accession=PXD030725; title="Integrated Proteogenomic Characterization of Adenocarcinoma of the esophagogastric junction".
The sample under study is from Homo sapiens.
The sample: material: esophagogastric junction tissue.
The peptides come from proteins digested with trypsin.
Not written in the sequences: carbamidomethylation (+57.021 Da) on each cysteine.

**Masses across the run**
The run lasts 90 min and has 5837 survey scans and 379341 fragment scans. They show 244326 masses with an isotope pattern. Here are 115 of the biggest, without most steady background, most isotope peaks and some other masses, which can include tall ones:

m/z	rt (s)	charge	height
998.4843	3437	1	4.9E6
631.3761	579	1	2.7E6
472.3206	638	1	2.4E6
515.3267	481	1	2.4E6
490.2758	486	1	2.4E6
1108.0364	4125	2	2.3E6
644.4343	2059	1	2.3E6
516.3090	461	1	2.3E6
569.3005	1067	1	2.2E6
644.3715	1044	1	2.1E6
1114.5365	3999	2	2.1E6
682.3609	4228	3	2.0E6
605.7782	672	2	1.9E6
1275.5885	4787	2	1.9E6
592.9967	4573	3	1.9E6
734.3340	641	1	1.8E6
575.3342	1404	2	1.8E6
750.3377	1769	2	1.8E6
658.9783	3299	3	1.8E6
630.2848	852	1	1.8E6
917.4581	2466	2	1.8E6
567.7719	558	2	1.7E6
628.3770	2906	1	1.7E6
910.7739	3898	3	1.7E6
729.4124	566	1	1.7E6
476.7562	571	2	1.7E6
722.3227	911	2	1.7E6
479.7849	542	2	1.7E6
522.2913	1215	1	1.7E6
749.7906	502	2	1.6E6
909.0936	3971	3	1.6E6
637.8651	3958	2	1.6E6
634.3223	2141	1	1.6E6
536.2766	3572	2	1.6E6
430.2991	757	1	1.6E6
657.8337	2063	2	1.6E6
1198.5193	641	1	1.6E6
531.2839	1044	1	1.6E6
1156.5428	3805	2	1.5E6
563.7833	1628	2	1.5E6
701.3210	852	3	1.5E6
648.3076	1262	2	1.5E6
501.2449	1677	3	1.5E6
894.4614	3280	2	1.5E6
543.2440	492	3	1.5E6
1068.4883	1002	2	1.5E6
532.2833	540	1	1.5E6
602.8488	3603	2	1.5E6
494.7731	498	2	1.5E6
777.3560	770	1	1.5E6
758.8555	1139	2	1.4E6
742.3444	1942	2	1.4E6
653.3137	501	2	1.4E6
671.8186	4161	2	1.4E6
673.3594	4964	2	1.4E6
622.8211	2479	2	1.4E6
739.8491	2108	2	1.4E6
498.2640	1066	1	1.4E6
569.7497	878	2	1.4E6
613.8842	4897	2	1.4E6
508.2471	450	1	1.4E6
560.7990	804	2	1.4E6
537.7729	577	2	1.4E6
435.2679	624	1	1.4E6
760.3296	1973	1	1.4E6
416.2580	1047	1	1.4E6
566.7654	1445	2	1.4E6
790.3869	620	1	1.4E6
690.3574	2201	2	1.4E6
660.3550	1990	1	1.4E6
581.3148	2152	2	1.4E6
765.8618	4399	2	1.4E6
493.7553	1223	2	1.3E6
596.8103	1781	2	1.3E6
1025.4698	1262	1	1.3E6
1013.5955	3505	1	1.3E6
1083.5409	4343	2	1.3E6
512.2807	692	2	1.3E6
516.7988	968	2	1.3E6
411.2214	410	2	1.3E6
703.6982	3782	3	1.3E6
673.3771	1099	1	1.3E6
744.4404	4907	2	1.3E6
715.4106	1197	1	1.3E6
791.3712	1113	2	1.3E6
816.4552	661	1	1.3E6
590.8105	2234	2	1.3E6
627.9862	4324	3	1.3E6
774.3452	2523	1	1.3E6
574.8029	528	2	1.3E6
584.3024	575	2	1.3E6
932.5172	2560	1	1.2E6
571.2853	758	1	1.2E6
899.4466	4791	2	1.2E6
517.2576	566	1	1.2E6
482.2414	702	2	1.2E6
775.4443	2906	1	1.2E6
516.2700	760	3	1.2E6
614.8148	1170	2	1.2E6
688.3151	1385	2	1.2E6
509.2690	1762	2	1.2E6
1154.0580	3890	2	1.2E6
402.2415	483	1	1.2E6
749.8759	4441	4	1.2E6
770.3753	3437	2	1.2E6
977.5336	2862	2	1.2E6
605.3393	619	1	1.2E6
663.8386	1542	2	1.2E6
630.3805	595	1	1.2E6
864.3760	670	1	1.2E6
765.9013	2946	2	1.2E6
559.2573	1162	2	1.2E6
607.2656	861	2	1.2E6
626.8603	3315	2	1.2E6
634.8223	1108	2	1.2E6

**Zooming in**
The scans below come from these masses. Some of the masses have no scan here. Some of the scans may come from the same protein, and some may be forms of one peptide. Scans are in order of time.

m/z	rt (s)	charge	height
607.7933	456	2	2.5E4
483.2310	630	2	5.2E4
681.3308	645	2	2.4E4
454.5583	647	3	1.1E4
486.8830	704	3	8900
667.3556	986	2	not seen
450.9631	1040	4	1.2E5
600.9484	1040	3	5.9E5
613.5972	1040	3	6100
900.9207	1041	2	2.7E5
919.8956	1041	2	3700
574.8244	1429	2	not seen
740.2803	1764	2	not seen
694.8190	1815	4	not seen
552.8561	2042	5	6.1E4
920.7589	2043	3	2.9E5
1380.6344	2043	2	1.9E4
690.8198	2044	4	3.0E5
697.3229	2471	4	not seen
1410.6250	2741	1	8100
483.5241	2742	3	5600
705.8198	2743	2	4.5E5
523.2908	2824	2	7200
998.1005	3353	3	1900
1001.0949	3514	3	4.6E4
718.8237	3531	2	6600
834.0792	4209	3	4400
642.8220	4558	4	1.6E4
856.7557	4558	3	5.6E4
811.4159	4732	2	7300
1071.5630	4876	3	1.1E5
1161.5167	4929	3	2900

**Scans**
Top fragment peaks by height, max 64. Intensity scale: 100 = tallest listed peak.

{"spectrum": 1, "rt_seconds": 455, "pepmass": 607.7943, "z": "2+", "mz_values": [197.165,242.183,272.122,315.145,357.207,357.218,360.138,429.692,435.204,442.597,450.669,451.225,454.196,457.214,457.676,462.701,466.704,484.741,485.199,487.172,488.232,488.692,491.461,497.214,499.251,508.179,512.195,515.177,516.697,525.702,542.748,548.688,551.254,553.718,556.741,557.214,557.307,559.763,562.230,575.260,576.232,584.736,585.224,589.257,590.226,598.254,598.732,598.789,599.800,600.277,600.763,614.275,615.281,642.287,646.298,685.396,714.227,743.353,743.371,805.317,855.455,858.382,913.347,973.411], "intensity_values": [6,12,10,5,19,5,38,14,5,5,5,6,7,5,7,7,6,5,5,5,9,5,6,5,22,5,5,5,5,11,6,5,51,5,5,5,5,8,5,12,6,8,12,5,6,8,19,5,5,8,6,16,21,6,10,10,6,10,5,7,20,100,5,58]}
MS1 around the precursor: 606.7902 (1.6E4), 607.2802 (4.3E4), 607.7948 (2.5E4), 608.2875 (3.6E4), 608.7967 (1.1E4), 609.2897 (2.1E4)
Ranking:
#1 IKDPDASKPED (high, 99%)
Protein: Calreticulin (CALR, P27797)
Peak labels:
y_3	360.14
y_4	488.23
y_5	575.26
y_6	646.30
y_8	858.38
y_8^2+	429.69
y_9	973.41
y_10^2+	551.25
b_2	242.18
b_3	357.22
b_8	855.46
y_6-17^2+	315.15
y_10-17^2+	542.75
prec-18^2+	598.79
int(PDASK)	499.25

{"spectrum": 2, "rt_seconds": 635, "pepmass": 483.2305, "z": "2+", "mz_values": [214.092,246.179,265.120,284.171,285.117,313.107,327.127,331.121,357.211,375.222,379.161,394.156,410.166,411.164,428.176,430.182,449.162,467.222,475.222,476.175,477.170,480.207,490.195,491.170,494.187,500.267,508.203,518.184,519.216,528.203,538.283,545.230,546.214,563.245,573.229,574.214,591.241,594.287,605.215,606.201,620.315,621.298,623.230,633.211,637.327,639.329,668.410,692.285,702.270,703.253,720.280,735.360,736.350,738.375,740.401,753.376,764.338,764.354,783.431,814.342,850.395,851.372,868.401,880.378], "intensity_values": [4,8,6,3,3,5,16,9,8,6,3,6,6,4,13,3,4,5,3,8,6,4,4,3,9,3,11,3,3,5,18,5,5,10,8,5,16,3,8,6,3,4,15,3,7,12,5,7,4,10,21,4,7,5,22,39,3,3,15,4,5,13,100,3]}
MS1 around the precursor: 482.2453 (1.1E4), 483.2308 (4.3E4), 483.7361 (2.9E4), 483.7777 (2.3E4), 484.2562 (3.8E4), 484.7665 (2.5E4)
Ranking:
#1 PDNTYEVK (high, 99%)
Protein: Calreticulin (CALR, P27797)
Peak labels:
y_2	246.18
y_3	375.22
y_4	538.28
y_5	639.33
y_6	753.38
y_7	868.40
b_3	327.13
b_4	428.18
b_5	591.24
b_6	720.28
y_3-18	357.21
y_6-18	735.36
y_6-17	736.35
y_7-18	850.40
y_7-17	851.37
b_4-18	410.17
b_5-18	573.23
b_5-17	574.21
b_6-18	702.27
b_6-17	703.25
a_5	563.25
a_6	692.29
int(TY)	265.12
int(DNT)	331.12
int(NTY)	379.16
int(TYE)	394.16
int(DNTY)	494.19
int(NTYE)	508.20

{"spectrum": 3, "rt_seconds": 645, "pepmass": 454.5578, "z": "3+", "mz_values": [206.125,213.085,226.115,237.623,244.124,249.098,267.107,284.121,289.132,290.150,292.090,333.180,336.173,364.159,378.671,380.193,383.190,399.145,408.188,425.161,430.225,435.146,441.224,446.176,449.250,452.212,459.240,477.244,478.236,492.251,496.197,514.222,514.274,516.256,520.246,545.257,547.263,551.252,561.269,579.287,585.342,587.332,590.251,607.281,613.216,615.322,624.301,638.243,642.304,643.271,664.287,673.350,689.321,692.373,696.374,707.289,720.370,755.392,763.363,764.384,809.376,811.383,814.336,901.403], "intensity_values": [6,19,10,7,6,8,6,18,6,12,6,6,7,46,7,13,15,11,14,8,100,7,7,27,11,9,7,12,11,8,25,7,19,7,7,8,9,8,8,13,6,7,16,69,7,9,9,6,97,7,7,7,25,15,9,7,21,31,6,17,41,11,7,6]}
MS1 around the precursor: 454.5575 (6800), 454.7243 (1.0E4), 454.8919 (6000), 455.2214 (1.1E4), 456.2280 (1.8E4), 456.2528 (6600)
Ranking:
#1 DKPEHIPDPDAK (fairly high, 90%)
Protein: Calreticulin (CALR, P27797)
Peak labels:
y_3	333.18
y_4	430.23
y_5	545.26
y_6	642.30
y_7	755.39
b_5	607.28
b_6	720.37
y_6-18	624.30
y_11-17^2+	615.32
b_2-18	226.12
b_4-18	452.21
b_5-17	590.25
a_5	579.29
a_6	692.37
int(PDA)	284.12
int(PEH)	364.16
int(EHI)	380.19
int(PEHI)	477.24
int(PEHIPD)	689.32

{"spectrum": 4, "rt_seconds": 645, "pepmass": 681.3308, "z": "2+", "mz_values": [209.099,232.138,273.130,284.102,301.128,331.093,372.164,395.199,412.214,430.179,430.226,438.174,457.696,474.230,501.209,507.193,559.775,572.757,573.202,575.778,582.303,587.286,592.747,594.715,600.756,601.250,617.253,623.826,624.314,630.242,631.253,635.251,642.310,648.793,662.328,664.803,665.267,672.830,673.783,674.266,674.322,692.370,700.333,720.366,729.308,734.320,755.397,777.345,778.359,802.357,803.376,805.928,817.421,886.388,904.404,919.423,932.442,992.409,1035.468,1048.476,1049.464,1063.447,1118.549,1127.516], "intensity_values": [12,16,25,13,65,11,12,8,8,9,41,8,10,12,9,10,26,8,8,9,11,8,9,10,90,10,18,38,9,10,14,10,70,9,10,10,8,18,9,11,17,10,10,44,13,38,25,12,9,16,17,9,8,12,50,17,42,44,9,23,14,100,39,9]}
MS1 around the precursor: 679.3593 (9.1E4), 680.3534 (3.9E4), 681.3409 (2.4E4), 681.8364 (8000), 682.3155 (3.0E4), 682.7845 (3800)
The same neutral mass as scan 3, at another charge and at about the same time. Shared peaks include that scan's b_6, y_4, y_6 and y_7.
Ranking:
#1 DKPEHIPDPDAK (high, 99%)
Protein: Calreticulin (CALR, P27797)
Peak labels:
y_4	430.23
y_6	642.31
y_7	755.40
y_10	1118.55
y_10^2+	559.78
y_11^2+	623.83
b_6	720.37
b_7	817.42
b_8	932.44
b_10^2+	572.76
y_4-18	412.21
b_10-17	1127.52
a_6	692.37
prec-17^2+	672.83

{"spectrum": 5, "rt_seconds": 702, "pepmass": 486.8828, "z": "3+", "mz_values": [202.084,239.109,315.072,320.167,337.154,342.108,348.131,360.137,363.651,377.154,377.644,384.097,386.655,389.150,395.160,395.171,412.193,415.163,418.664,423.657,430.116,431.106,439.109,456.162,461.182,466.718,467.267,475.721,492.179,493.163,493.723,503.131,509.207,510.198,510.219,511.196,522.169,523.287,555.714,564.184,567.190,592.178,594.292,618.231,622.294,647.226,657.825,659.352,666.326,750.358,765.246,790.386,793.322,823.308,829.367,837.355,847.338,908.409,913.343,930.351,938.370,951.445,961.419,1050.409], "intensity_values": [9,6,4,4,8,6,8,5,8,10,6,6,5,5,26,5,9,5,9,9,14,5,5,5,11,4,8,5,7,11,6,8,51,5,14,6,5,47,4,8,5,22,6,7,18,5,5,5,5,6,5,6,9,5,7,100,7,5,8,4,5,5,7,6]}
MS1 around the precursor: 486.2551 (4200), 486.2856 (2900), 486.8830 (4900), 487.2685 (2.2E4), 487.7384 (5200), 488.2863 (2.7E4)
Ranking:
#1 HEQNID(-h2o)CGGGYVK (low, 40%)
Protein: Calreticulin (CALR, P27797), if the peptide is right
Peak labels:
y_5	523.29
y_8	837.36
y_9^2+	475.72
b_3	395.17
b_4	509.21
b_5	622.29
b_10	1050.41
y_9-18^2+	466.72
b_3-18	377.15
b_4-17	492.18
a_2	239.11

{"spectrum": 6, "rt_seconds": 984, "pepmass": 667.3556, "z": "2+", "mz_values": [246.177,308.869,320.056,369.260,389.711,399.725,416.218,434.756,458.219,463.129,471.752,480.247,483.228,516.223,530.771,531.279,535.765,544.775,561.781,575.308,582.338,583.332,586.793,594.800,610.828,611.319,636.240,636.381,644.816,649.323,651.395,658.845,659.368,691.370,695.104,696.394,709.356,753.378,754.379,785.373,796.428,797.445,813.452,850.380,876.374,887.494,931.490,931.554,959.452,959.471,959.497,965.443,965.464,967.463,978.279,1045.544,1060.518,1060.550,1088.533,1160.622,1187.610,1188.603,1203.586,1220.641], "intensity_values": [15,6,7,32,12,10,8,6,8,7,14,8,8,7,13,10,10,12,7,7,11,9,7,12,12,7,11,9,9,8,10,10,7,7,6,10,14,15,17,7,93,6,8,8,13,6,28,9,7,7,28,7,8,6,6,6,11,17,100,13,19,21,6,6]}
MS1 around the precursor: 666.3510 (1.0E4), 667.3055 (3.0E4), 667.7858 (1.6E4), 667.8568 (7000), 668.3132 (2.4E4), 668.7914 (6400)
Compared with scan 2, this peptide measures about 368.25 Da heavier. Recurring here: that scan's y_2 and y_6. Moved by the same mass: scan 2's b_4 to 796.43 (b_7 here), b_5 to 959.50 (b_8 here), b_6 to 1088.53 (b_9 here).
Ranking:
#1 IVRPDNTYEVK (high, 99%)
Protein: Calreticulin (CALR, P27797)
Peak labels:
y_2	246.18
y_6	753.38
y_8	965.46
y_8^2+	483.23
y_10	1220.64
y_10^2+	610.83
b_3	369.26
b_7	796.43
b_8	959.50
b_8^2+	480.25
b_9	1088.53
b_9^2+	544.78
b_10	1187.61
y_7-18	850.38
y_10-17	1203.59
b_7-18^2+	389.71
b_9-18^2+	535.77
prec-17^2+	658.85
b_10 isotope	1188.60

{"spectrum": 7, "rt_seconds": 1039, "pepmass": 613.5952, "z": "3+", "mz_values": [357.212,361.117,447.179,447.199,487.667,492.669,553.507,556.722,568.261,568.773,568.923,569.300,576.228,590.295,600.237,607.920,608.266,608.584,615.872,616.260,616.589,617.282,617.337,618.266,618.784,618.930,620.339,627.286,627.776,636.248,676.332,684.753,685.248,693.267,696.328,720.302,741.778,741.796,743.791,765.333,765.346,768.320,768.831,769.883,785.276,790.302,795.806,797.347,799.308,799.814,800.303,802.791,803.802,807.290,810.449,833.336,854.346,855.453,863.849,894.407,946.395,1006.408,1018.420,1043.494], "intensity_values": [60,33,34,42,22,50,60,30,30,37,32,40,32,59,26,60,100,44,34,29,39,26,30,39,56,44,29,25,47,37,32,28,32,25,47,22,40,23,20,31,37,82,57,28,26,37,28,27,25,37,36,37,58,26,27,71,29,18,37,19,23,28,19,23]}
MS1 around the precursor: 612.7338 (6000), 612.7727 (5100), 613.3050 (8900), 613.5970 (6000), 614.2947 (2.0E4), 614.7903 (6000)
Relative to scan 1, this peptide measures about 624.19 Da heavier. The peaks in common include scan 1's b_3 and b_8. Moved by the same mass, divided by the ion's charge: that scan's y_8^2+ to 741.80 (y_12^2+ here).
Ranking:
#1 IKDPDASKPEDWDER with a calcium ion in place of two protons (+37.947 Da) (unlocalised) (fairly high, 90%)
Protein: Calreticulin (CALR, P27797)
Peak labels:
y_5	720.30
y_7^2+	492.67
y_8^2+	556.72
y_9^2+	600.24
y_11^2+	693.27
y_12^2+	741.80
y_13^2+	799.31
b_3	357.21
b_5	569.30
b_8	855.45
b_13^2+	768.32
y_11-17^2+	684.75
y_13-18^2+	790.30
y_14-18^2+	854.35
prec-17^3+	607.92
y_11-17^2+ isotope	685.25
y_13^2+ isotope	799.81

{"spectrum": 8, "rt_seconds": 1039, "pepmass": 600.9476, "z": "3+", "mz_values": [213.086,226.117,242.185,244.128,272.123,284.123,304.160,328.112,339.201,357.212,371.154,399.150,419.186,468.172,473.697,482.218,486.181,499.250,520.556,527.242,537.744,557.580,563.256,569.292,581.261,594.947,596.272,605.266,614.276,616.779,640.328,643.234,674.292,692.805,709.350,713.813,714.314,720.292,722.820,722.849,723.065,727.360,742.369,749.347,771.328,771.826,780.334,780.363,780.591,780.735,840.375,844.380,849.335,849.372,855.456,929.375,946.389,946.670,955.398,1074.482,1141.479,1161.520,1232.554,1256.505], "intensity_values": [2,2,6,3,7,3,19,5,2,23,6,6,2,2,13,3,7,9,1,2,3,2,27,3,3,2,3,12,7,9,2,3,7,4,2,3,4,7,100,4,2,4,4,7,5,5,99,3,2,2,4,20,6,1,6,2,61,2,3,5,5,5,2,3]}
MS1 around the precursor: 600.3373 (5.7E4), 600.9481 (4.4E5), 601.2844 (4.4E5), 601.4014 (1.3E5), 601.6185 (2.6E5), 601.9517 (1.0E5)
Compared with scan 7, the neutral mass is about 37.94 Da lighter. The peaks in common include that scan's b_3, b_5, b_8 and y_5. Moved by the same mass, divided by the ion's charge: scan 7's b_13^2+ to 749.35, y_7^2+ to 473.70, y_8^2+ to 537.74, y_9^2+ to 581.26, y_11^2+ to 674.29.
Ranking:
#1 IKDPDASKPEDWDER (high, 99%)
Protein: Calreticulin (CALR, P27797)
Peak labels:
y_2	304.16
y_3	419.19
y_4	605.27
y_5	720.29
y_6	849.34
y_7	946.39
y_7^2+	473.70
y_8	1074.48
y_8^2+	537.74
y_9	1161.52
y_9^2+	581.26
y_10	1232.55
y_10^2+	616.78
y_11^2+	674.29
y_12^2+	722.82
y_12^3+	482.22
y_13^2+	780.33
y_13^3+	520.56
y_14^2+	844.38
y_14^3+	563.26
b_2	242.19
b_3	357.21
b_5	569.29
b_6	640.33
b_7	727.36
b_8	855.46
b_13^2+	749.35
y_12-18^2+	713.81
y_13-18^2+	771.33
y_13-17^2+	771.83
b_3-18	339.20
b_7-18	709.35
prec-18^3+	594.95
int(DP)	213.09
int(KD)	244.13
int(PDA)	284.12
int(DPD)	328.11
int(PDAS)	371.15
int(DPDA)	399.15
int(PDASK)	499.25
int(PEDWD)	643.23
y_12-18^2+ isotope	714.31

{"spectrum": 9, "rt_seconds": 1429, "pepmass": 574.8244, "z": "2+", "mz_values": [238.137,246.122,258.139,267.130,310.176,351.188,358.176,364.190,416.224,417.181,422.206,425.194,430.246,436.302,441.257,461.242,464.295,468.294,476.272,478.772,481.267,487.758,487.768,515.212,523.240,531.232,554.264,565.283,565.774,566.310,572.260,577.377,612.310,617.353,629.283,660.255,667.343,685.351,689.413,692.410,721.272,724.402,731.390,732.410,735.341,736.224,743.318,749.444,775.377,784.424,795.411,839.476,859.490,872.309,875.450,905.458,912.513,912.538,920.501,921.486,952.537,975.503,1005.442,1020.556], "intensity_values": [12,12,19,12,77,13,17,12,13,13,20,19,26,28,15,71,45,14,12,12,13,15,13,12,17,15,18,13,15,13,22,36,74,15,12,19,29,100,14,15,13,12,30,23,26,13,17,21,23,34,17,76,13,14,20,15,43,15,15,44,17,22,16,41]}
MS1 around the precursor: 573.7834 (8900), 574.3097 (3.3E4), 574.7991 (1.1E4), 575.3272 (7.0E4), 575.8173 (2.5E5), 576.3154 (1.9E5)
Ranking:
#1 KVHVIFN(deam)YK (high, 99%)
Protein: Calreticulin (CALR, P27797)
Peak labels:
y_2	310.18
y_4	572.26
y_5	685.35
y_6	784.42
y_7	921.49
y_7^2+	461.24
y_8	1020.56
b_4	464.30
b_5	577.38
b_7	839.48
a_4	436.30
prec-17^2+	566.31

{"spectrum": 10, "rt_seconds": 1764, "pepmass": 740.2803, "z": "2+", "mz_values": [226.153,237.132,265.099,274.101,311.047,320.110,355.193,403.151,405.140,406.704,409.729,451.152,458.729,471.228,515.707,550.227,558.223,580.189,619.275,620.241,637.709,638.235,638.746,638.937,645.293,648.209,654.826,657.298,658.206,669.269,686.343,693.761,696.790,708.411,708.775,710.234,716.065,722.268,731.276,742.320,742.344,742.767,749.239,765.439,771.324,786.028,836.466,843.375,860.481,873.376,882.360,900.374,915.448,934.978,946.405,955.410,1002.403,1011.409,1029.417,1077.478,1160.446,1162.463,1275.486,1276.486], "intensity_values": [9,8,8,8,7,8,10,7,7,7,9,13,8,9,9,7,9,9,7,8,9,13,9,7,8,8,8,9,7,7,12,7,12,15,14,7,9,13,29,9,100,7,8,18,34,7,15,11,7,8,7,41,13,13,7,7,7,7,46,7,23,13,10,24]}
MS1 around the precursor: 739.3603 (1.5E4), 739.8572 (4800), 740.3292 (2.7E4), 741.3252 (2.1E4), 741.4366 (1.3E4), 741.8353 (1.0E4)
Ranking:
#1 KPEDWDEEMDGE (high, 99%)
Protein: Calreticulin (CALR, P27797)
Peak labels:
y_3	320.11
y_4	451.15
y_5	580.19
b_2	226.15
b_3	355.19
b_6	771.32
b_7	900.37
b_8	1029.42
b_9	1160.45
b_10	1275.49
b_10^2+	638.24
b_7-18	882.36
b_8-18	1011.41
prec-18^2+	731.28

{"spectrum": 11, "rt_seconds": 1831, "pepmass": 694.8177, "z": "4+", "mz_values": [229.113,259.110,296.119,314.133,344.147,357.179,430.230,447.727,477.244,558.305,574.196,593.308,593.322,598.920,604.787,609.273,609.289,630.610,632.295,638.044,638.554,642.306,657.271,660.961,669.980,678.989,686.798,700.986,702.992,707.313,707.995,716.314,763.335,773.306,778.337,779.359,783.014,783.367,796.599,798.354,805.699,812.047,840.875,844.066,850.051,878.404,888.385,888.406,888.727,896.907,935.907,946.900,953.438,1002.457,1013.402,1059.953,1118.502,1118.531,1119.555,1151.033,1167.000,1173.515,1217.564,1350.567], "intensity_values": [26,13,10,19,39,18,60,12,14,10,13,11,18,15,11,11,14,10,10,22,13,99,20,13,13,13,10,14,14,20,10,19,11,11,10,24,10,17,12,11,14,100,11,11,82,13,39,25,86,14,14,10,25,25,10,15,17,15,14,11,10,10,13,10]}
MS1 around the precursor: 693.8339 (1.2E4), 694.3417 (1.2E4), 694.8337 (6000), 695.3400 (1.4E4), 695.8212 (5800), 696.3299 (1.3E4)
Ranking:
#1 IDDPTDSKPEDW(ox)DKPEHIPDPDAK (very low, 25%)
#2 IDDPTDSKP(ox)EDWDKPEHIPDPDAK (very low, 10%)
The fragments leave the site open.
Protein: Calreticulin (CALR, P27797), if the peptide is right
Peak labels (best match):
y_4	430.23
y_6	642.31
y_10	1118.53
y_20^3+	779.36
y_22^3+	850.05
y_23^3+	888.41
b_3	344.15
b_6	657.27
b_15^2+	878.40
b_20^3+	783.01
int(DPT)	314.13
int(PEHI)	477.24

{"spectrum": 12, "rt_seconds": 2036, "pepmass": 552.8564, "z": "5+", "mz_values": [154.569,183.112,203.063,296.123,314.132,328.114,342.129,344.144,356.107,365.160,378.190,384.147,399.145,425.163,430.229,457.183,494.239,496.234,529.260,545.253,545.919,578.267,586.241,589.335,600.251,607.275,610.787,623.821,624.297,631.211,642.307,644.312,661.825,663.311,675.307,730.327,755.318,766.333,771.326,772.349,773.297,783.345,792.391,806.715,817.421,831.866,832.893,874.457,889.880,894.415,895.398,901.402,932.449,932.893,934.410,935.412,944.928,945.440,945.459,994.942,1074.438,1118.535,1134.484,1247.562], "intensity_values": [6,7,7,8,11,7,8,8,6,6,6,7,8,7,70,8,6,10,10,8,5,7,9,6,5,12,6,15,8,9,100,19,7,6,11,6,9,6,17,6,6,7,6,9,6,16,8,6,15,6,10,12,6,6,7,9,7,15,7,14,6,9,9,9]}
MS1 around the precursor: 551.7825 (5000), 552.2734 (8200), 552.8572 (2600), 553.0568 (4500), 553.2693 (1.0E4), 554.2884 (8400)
Relative to scan 3, the neutral mass is about 1398.59 Da heavier. Recurring here: scan 3's y_4, y_5 and y_6.
Ranking:
#1 IDDPTDSKPEDWDKPEHIPDPDAK (fairly high, 90%)
Protein: Calreticulin (CALR, P27797)
Peak labels:
y_4	430.23
y_5	545.25
y_6	642.31
y_10	1118.54
y_11^2+	623.82
y_16^2+	944.93
b_3	344.14
y_6-18	624.30
int(DPT-18)	296.12
int(DPT)	314.13
int(DDP)	328.11
int(PED)	342.13
int(PDPD)	425.16
int(PTDSK)	529.26
int(PEDWDK)	771.33

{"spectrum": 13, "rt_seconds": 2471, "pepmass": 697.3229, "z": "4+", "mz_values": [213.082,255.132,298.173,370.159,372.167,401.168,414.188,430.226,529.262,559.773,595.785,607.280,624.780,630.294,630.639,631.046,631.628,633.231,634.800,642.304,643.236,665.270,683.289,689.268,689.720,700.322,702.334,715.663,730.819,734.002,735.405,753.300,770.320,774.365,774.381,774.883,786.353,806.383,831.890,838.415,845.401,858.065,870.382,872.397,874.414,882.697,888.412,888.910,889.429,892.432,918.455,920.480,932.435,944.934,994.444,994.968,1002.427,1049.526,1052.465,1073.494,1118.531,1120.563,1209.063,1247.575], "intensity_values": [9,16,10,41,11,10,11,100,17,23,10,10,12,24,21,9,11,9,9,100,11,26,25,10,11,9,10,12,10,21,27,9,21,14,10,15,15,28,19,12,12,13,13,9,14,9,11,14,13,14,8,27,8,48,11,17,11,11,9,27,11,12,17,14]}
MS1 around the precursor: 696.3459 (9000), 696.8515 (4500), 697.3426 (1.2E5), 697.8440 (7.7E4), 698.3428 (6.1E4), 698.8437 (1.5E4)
Ranking:
#1 (+26)-IDDPTDSKPEDWDKPEHIPDPDAK (low, 40%)
Protein: Calreticulin (CALR, P27797), if the peptide is right
Peak labels:
y_4	430.23
y_6	642.30
y_10	1118.53
y_10^2+	559.77
y_13^2+	774.38
y_14^2+	831.89
y_16^2+	944.93
y_16^3+	630.29
y_21^2+	1209.06
y_21^3+	806.38
b_2	255.13
b_3	370.16
b_6	683.29
b_7	770.32
b_18^3+	715.66
b_20^3+	786.35
b_6-18	665.27
int(PTDS)	401.17
int(PTDSK)	529.26
int(PEDWD)	643.24
y_13^2+ isotope	774.88

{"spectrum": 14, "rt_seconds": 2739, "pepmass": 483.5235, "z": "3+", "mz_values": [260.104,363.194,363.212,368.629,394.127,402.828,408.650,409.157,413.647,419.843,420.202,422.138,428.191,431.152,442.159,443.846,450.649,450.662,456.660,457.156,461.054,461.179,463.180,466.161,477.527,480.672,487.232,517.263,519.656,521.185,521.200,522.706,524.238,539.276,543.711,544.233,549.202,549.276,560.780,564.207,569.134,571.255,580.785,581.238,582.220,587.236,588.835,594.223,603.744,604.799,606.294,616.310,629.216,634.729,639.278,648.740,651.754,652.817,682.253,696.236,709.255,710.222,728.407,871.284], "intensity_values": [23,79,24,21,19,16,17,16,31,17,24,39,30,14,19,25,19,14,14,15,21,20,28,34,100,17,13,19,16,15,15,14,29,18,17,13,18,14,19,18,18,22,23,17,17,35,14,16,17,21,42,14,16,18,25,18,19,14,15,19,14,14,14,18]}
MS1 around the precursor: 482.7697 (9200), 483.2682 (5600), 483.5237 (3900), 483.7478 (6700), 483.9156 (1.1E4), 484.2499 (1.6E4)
Ranking:
#1 EQFLDGDGWTSR, carrying a calcium ion in place of two protons (+37.947 Da) at an undetermined site (fairly high, 90%)
Protein: Calreticulin (CALR, P27797)
Peak labels:
y_3	363.19
y_4	549.28
y_5	606.29
y_7^2+	408.65
y_8^2+	466.16
y_9^2+	522.71
y_8-18^2+	457.16
y_10-18^2+	587.24
y_11-17^2+	651.75
prec-18^3+	477.53

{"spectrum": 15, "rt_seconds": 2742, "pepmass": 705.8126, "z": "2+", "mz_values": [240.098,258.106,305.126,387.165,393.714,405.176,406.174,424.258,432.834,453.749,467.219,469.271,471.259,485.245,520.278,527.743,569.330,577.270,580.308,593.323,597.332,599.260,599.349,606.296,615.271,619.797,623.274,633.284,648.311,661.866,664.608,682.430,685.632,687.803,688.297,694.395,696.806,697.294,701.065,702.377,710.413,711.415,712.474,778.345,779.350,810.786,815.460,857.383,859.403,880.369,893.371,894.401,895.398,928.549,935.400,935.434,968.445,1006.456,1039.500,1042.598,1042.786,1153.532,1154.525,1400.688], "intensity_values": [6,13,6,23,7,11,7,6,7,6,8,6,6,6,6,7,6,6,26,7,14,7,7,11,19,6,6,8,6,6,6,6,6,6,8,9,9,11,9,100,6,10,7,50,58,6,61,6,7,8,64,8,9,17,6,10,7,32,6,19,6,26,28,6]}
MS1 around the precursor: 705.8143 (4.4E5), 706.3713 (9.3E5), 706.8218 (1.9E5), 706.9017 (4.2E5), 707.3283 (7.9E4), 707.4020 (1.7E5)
Ranking:
#1 EQFLDGDGWTSR (fairly high, 90%)
Protein: Calreticulin (CALR, P27797)
Peak labels:
y_5	606.30
y_7	778.35
y_8	893.37
y_9	1006.46
y_10	1153.53
y_10^2+	577.27
b_2	258.11
b_3	405.18
b_5	633.28
b_2-18	240.10
b_3-18	387.17
b_5-18	615.27
prec-18^2+	696.81
prec-17^2+	697.29
Likely also present: GALQNIIPASTGAAK [z=2] - b_6 597.33, y_8 702.38, b_7 710.41, y_9 815.46, y_10 928.55

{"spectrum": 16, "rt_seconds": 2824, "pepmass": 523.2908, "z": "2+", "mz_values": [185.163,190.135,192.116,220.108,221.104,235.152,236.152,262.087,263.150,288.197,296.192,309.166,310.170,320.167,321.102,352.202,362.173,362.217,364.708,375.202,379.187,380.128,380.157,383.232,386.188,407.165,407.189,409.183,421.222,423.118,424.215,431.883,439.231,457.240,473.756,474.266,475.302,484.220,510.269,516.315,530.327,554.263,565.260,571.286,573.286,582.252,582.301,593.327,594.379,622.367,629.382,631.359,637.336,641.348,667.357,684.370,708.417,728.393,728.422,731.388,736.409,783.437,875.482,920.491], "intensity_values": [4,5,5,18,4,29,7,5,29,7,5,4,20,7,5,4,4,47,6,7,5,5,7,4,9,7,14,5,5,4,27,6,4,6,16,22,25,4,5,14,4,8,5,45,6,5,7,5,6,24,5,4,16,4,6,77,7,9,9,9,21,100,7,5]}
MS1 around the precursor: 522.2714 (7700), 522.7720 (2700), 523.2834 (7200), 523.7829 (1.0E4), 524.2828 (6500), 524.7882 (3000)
Ranking:
#1 (+26)-VHVIFNYK (fairly high, 90%)
Protein: Calreticulin (CALR, P27797)
Peak labels:
y_2	310.17
y_3	424.22
y_4	571.29
y_5	684.37
y_6	783.44
y_7	920.49
b_2	263.15
b_3	362.22
b_4	475.30
b_5	622.37
b_6	736.41
y_3-17	407.19
y_4-17	554.26
a_2	235.15
a_6	708.42
int(IFN)	375.20
int(VIFN)	474.27

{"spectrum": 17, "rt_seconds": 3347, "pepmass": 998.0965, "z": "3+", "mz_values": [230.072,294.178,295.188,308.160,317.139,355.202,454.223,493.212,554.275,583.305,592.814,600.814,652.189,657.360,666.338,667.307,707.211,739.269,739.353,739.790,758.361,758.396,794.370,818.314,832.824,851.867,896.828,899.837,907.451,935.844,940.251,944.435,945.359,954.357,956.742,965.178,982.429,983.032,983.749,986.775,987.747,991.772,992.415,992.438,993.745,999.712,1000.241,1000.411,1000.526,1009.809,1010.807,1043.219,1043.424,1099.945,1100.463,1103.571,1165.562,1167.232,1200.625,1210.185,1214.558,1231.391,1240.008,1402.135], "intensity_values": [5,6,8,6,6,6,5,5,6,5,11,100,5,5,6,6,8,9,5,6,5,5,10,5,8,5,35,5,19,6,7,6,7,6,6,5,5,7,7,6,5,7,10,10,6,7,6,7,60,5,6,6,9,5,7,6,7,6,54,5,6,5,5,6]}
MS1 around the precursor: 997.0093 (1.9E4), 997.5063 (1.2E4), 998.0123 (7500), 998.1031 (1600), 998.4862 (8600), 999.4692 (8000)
Ranking: unidentified

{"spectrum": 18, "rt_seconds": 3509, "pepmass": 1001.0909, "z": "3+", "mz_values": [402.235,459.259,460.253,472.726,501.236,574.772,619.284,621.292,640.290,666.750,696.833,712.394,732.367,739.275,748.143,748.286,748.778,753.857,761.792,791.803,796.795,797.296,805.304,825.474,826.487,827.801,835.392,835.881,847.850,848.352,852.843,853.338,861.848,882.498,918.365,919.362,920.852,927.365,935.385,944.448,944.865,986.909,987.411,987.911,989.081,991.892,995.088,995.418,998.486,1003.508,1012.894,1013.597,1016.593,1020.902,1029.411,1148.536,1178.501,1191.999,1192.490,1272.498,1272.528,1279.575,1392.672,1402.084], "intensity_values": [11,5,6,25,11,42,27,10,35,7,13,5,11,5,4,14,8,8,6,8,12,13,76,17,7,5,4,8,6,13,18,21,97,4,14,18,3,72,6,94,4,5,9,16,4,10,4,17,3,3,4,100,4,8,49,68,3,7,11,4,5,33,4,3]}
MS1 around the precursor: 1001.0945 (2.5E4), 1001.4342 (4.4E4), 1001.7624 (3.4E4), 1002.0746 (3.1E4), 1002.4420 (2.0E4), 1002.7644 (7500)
Ranking:
#1 SLDQTDM(ox)HGDSEYNIMFGPDICGPGTK (fairly high, 90%)
Protein: Calreticulin (CALR, P27797)
Peak labels:
y_4	402.24
y_5	459.26
y_6	619.28
y_7	732.37
y_9	944.45
y_9^2+	472.73
y_10^2+	501.24
y_11	1148.54
y_11^2+	574.77
y_12	1279.58
y_12^2+	640.29
y_13	1392.67
y_13^2+	696.83
y_14^2+	753.86
y_15^2+	835.39
b_12^2+	666.75
b_13^2+	748.29
b_14^2+	805.30
b_15^2+	861.85
b_16^2+	927.37
b_18^2+	1029.41
b_21^2+	1192.00
b_13-18^2+	739.28
b_14-17^2+	796.80
b_15-18^2+	852.84
b_15-17^2+	853.34
b_16-18^2+	918.37
b_17-18^2+	991.89
b_18-17^2+	1020.90
prec-18^3+	995.09
prec-17^3+	995.42
b_14-17^2+ isotope	797.30

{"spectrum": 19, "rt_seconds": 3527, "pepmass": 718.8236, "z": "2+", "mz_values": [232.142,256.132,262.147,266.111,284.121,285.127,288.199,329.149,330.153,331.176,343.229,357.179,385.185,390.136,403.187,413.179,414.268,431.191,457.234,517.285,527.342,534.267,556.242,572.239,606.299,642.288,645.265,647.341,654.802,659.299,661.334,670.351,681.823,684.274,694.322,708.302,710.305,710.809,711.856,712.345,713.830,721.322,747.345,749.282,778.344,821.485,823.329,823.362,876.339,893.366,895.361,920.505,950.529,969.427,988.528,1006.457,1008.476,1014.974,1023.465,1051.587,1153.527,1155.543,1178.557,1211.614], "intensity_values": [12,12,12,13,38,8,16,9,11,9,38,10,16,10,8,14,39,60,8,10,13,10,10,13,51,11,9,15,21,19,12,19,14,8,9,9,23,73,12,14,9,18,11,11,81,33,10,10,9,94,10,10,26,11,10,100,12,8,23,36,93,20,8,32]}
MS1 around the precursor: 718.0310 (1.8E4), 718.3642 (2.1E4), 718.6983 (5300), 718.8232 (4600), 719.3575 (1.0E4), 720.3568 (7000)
Against scan 15, this peptide measures about 26.02 Da heavier. Recurring here: that scan's y_5, y_7, y_8, y_9 and y_10. Shifted by that mass: scan 15's b_2 to 284.12, b_3 to 431.19, b_5 to 659.30.
Ranking:
#1 (+26)-EQFLDGDGWTSR (fairly high, 85%)
Protein: Calreticulin (CALR, P27797)
Peak labels:
y_2	262.15
y_5	606.30
y_6	721.32
y_7	778.34
y_8	893.37
y_9	1006.46
y_10	1153.53
b_2	284.12
b_3	431.19
b_5	659.30
y_8-17	876.34
b_2-18	266.11
b_3-18	413.18
b_5-17	642.29
a_2	256.13
prec-17^2+	710.31

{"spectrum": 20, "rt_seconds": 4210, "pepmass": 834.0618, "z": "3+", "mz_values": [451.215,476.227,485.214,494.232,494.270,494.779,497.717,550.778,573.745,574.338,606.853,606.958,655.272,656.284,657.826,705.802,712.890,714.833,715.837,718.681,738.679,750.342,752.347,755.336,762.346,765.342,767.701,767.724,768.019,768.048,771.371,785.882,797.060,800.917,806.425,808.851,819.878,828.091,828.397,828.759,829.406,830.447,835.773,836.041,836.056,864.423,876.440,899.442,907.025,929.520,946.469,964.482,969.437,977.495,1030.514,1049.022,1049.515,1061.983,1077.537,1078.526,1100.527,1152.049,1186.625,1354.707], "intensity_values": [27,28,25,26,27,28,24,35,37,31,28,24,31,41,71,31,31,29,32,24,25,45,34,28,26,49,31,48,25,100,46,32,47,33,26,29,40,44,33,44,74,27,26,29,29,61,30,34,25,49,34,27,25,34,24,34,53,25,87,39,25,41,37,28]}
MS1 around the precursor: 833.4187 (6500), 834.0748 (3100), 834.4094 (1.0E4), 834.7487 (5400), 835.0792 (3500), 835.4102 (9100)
Ranking:
#1 CKDDEFTHLYTLIVRPDNTY (fairly high, 90%)
Protein: Calreticulin (CALR, P27797)
Peak labels:
y_6	765.34
y_7	864.42
y_8	977.50
y_11	1354.71
y_17^2+	1049.02
b_9^2+	573.75
b_10^2+	655.27
b_11^2+	705.80
b_12^2+	762.35
b_15^2+	946.47
b_18-18^2+	1100.53
prec-17^3+	828.40
y_17^2+ isotope	1049.52

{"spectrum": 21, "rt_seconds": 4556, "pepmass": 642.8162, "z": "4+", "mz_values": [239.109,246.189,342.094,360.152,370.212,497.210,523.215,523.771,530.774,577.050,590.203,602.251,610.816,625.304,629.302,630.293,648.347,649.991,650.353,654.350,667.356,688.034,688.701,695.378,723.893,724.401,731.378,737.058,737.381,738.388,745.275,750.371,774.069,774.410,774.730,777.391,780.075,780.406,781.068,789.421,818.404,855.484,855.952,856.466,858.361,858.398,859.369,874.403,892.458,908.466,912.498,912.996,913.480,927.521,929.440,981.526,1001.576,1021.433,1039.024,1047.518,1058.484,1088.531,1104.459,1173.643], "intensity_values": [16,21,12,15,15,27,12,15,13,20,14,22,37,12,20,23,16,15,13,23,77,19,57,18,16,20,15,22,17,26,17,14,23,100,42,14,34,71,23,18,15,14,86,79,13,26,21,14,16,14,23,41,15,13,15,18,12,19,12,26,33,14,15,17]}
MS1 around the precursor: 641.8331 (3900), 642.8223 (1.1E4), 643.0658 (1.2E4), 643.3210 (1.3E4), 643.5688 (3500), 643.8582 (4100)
Ranking:
#1 DDEFTHLYTLIVRPDNTYEVK (high, 99%)
Protein: Calreticulin (CALR, P27797)
Peak labels:
y_10^2+	610.82
y_11^2+	667.36
y_12^2+	723.89
y_13^2+	774.41
y_14^2+	855.95
y_15^2+	912.50
y_16^3+	654.35
y_17^3+	688.03
y_18^3+	737.06
y_19^3+	780.08
y_20^3+	818.40
b_6	745.28
b_7	858.36
b_8	1021.43
b_3-18	342.09
b_5-18	590.20
b_9-18	1104.46
b_18-18^2+	1088.53
y_12^2+ isotope	724.40
y_19^3+ isotope	780.41
y_15^2+ isotope	913.00

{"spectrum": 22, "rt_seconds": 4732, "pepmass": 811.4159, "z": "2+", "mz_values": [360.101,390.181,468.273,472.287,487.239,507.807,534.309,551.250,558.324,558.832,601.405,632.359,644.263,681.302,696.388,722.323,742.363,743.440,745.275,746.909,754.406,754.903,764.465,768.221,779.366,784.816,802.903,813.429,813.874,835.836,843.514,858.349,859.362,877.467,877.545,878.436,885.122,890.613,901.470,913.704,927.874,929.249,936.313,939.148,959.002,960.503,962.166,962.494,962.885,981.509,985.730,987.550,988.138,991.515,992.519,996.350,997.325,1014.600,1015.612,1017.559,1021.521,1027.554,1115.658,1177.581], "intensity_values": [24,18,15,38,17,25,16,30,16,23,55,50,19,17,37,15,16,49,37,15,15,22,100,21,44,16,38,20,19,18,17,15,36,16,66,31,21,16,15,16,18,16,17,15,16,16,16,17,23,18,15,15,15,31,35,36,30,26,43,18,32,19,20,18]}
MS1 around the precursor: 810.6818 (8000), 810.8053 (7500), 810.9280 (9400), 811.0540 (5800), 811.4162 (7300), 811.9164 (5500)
Ranking:
#1 DDEFTHLYTLIVR (high, 99%)
Protein: Calreticulin (CALR, P27797)
Peak labels:
y_5	601.41
y_6	764.47
y_7	877.55
y_8	1014.60
y_8^2+	507.81
y_9	1115.66
y_9^2+	558.32
y_11^2+	696.39
b_3	360.10
b_6	745.28
b_7	858.35
prec-17^2+	802.90

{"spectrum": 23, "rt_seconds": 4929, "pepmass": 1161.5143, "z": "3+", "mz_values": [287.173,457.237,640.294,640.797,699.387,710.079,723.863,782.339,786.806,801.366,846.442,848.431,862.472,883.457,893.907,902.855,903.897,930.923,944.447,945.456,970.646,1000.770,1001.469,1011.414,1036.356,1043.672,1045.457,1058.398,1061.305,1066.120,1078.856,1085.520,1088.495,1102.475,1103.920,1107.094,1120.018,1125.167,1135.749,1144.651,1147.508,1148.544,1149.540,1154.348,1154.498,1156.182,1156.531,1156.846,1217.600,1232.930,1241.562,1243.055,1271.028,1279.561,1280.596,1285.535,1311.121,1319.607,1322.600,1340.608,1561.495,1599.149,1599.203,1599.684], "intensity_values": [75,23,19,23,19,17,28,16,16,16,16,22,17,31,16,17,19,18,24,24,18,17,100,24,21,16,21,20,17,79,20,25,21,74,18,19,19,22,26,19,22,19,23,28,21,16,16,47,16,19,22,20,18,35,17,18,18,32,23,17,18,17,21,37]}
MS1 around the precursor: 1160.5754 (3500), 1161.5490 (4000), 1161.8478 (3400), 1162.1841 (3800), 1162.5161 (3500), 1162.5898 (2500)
Ranking:
#1 (+26)-LFPNSLDQTDMHGDSEYNIMFGPDICGPGTK (very low, 35%)
Protein: Calreticulin (CALR, P27797), if the peptide is right
Peak labels:
y_9	944.45
y_10	1001.47
y_11	1148.54
y_12	1279.56
y_12^2+	640.29
y_29^3+	1066.12
b_2	287.17
b_19^2+	1102.48
b_21^2+	1241.56
y_21-18^2+	1154.50
y_12^2+ isotope	640.80
y_9 isotope	945.46
y_11 isotope	1149.54

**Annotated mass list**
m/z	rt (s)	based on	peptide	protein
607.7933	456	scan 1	IKDPDASKPED	CALR
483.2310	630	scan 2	PDNTYEVK	CALR
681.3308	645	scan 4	DKPEHIPDPDAK	CALR
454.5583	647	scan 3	DKPEHIPDPDAK	CALR
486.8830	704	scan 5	HEQNID(-h2o)CGGGYVK (only a guess)	CALR, if the peptide is right
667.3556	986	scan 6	IVRPDNTYEVK	CALR
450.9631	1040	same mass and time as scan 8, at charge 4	IKDPDASKPEDWDER	CALR
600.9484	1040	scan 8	IKDPDASKPEDWDER	CALR
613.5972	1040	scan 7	IKDPDASKPEDWDER, carrying a calcium ion in place of two protons (+37.947 Da) at an undetermined site	CALR
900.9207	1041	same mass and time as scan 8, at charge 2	IKDPDASKPEDWDER	CALR
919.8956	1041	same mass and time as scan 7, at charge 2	IKDPDASKPEDWDER with a calcium ion in place of two protons (+37.947 Da) (unlocalised)	CALR
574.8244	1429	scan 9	KVHVIFN(deam)YK	CALR
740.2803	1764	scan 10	KPEDWDEEMDGE	CALR
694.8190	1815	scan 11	IDDPTDSKPEDW(ox)DKPEHIPDPDAK (only a guess)	CALR, if the peptide is right
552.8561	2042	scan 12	IDDPTDSKPEDWDKPEHIPDPDAK	CALR
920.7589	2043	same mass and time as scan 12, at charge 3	IDDPTDSKPEDWDKPEHIPDPDAK	CALR
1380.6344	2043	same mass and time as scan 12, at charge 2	IDDPTDSKPEDWDKPEHIPDPDAK	CALR
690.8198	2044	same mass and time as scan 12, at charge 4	IDDPTDSKPEDWDKPEHIPDPDAK	CALR
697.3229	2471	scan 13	(+26)-IDDPTDSKPEDWDKPEHIPDPDAK (only a guess)	CALR, if the peptide is right
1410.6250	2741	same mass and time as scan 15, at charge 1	EQFLDGDGWTSR	CALR
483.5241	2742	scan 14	EQFLDGDGWTSR with a calcium ion in place of two protons (+37.947 Da); the site is not settled	CALR
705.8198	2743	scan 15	EQFLDGDGWTSR	CALR
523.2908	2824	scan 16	(+26)-VHVIFNYK	CALR
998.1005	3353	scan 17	unassigned	-
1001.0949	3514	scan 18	SLDQTDM(ox)HGDSEYNIMFGPDICGPGTK	CALR
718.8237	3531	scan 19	(+26)-EQFLDGDGWTSR	CALR
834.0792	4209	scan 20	CKDDEFTHLYTLIVRPDNTY	CALR
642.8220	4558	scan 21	DDEFTHLYTLIVRPDNTYEVK	CALR
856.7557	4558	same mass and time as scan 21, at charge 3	DDEFTHLYTLIVRPDNTYEVK	CALR
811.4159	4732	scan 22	DDEFTHLYTLIVR	CALR
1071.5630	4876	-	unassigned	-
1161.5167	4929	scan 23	(+26)-LFPNSLDQTDMHGDSEYNIMFGPDICGPGTK (only a guess)	CALR, if the peptide is right

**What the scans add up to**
- Scans 1, 2, 3, 4, 6, 7, 8, 9, 10, 12, 14, 15, 16, 18, 19, 20, 21 and 22: 14 peptides of Calreticulin (CALR, P27797). These scans cover residues 25-36, 116-151, 163-185, 208-222 and 225-260 of its 417 residues. Scans 5, 11, 13 and 23 may belong here too.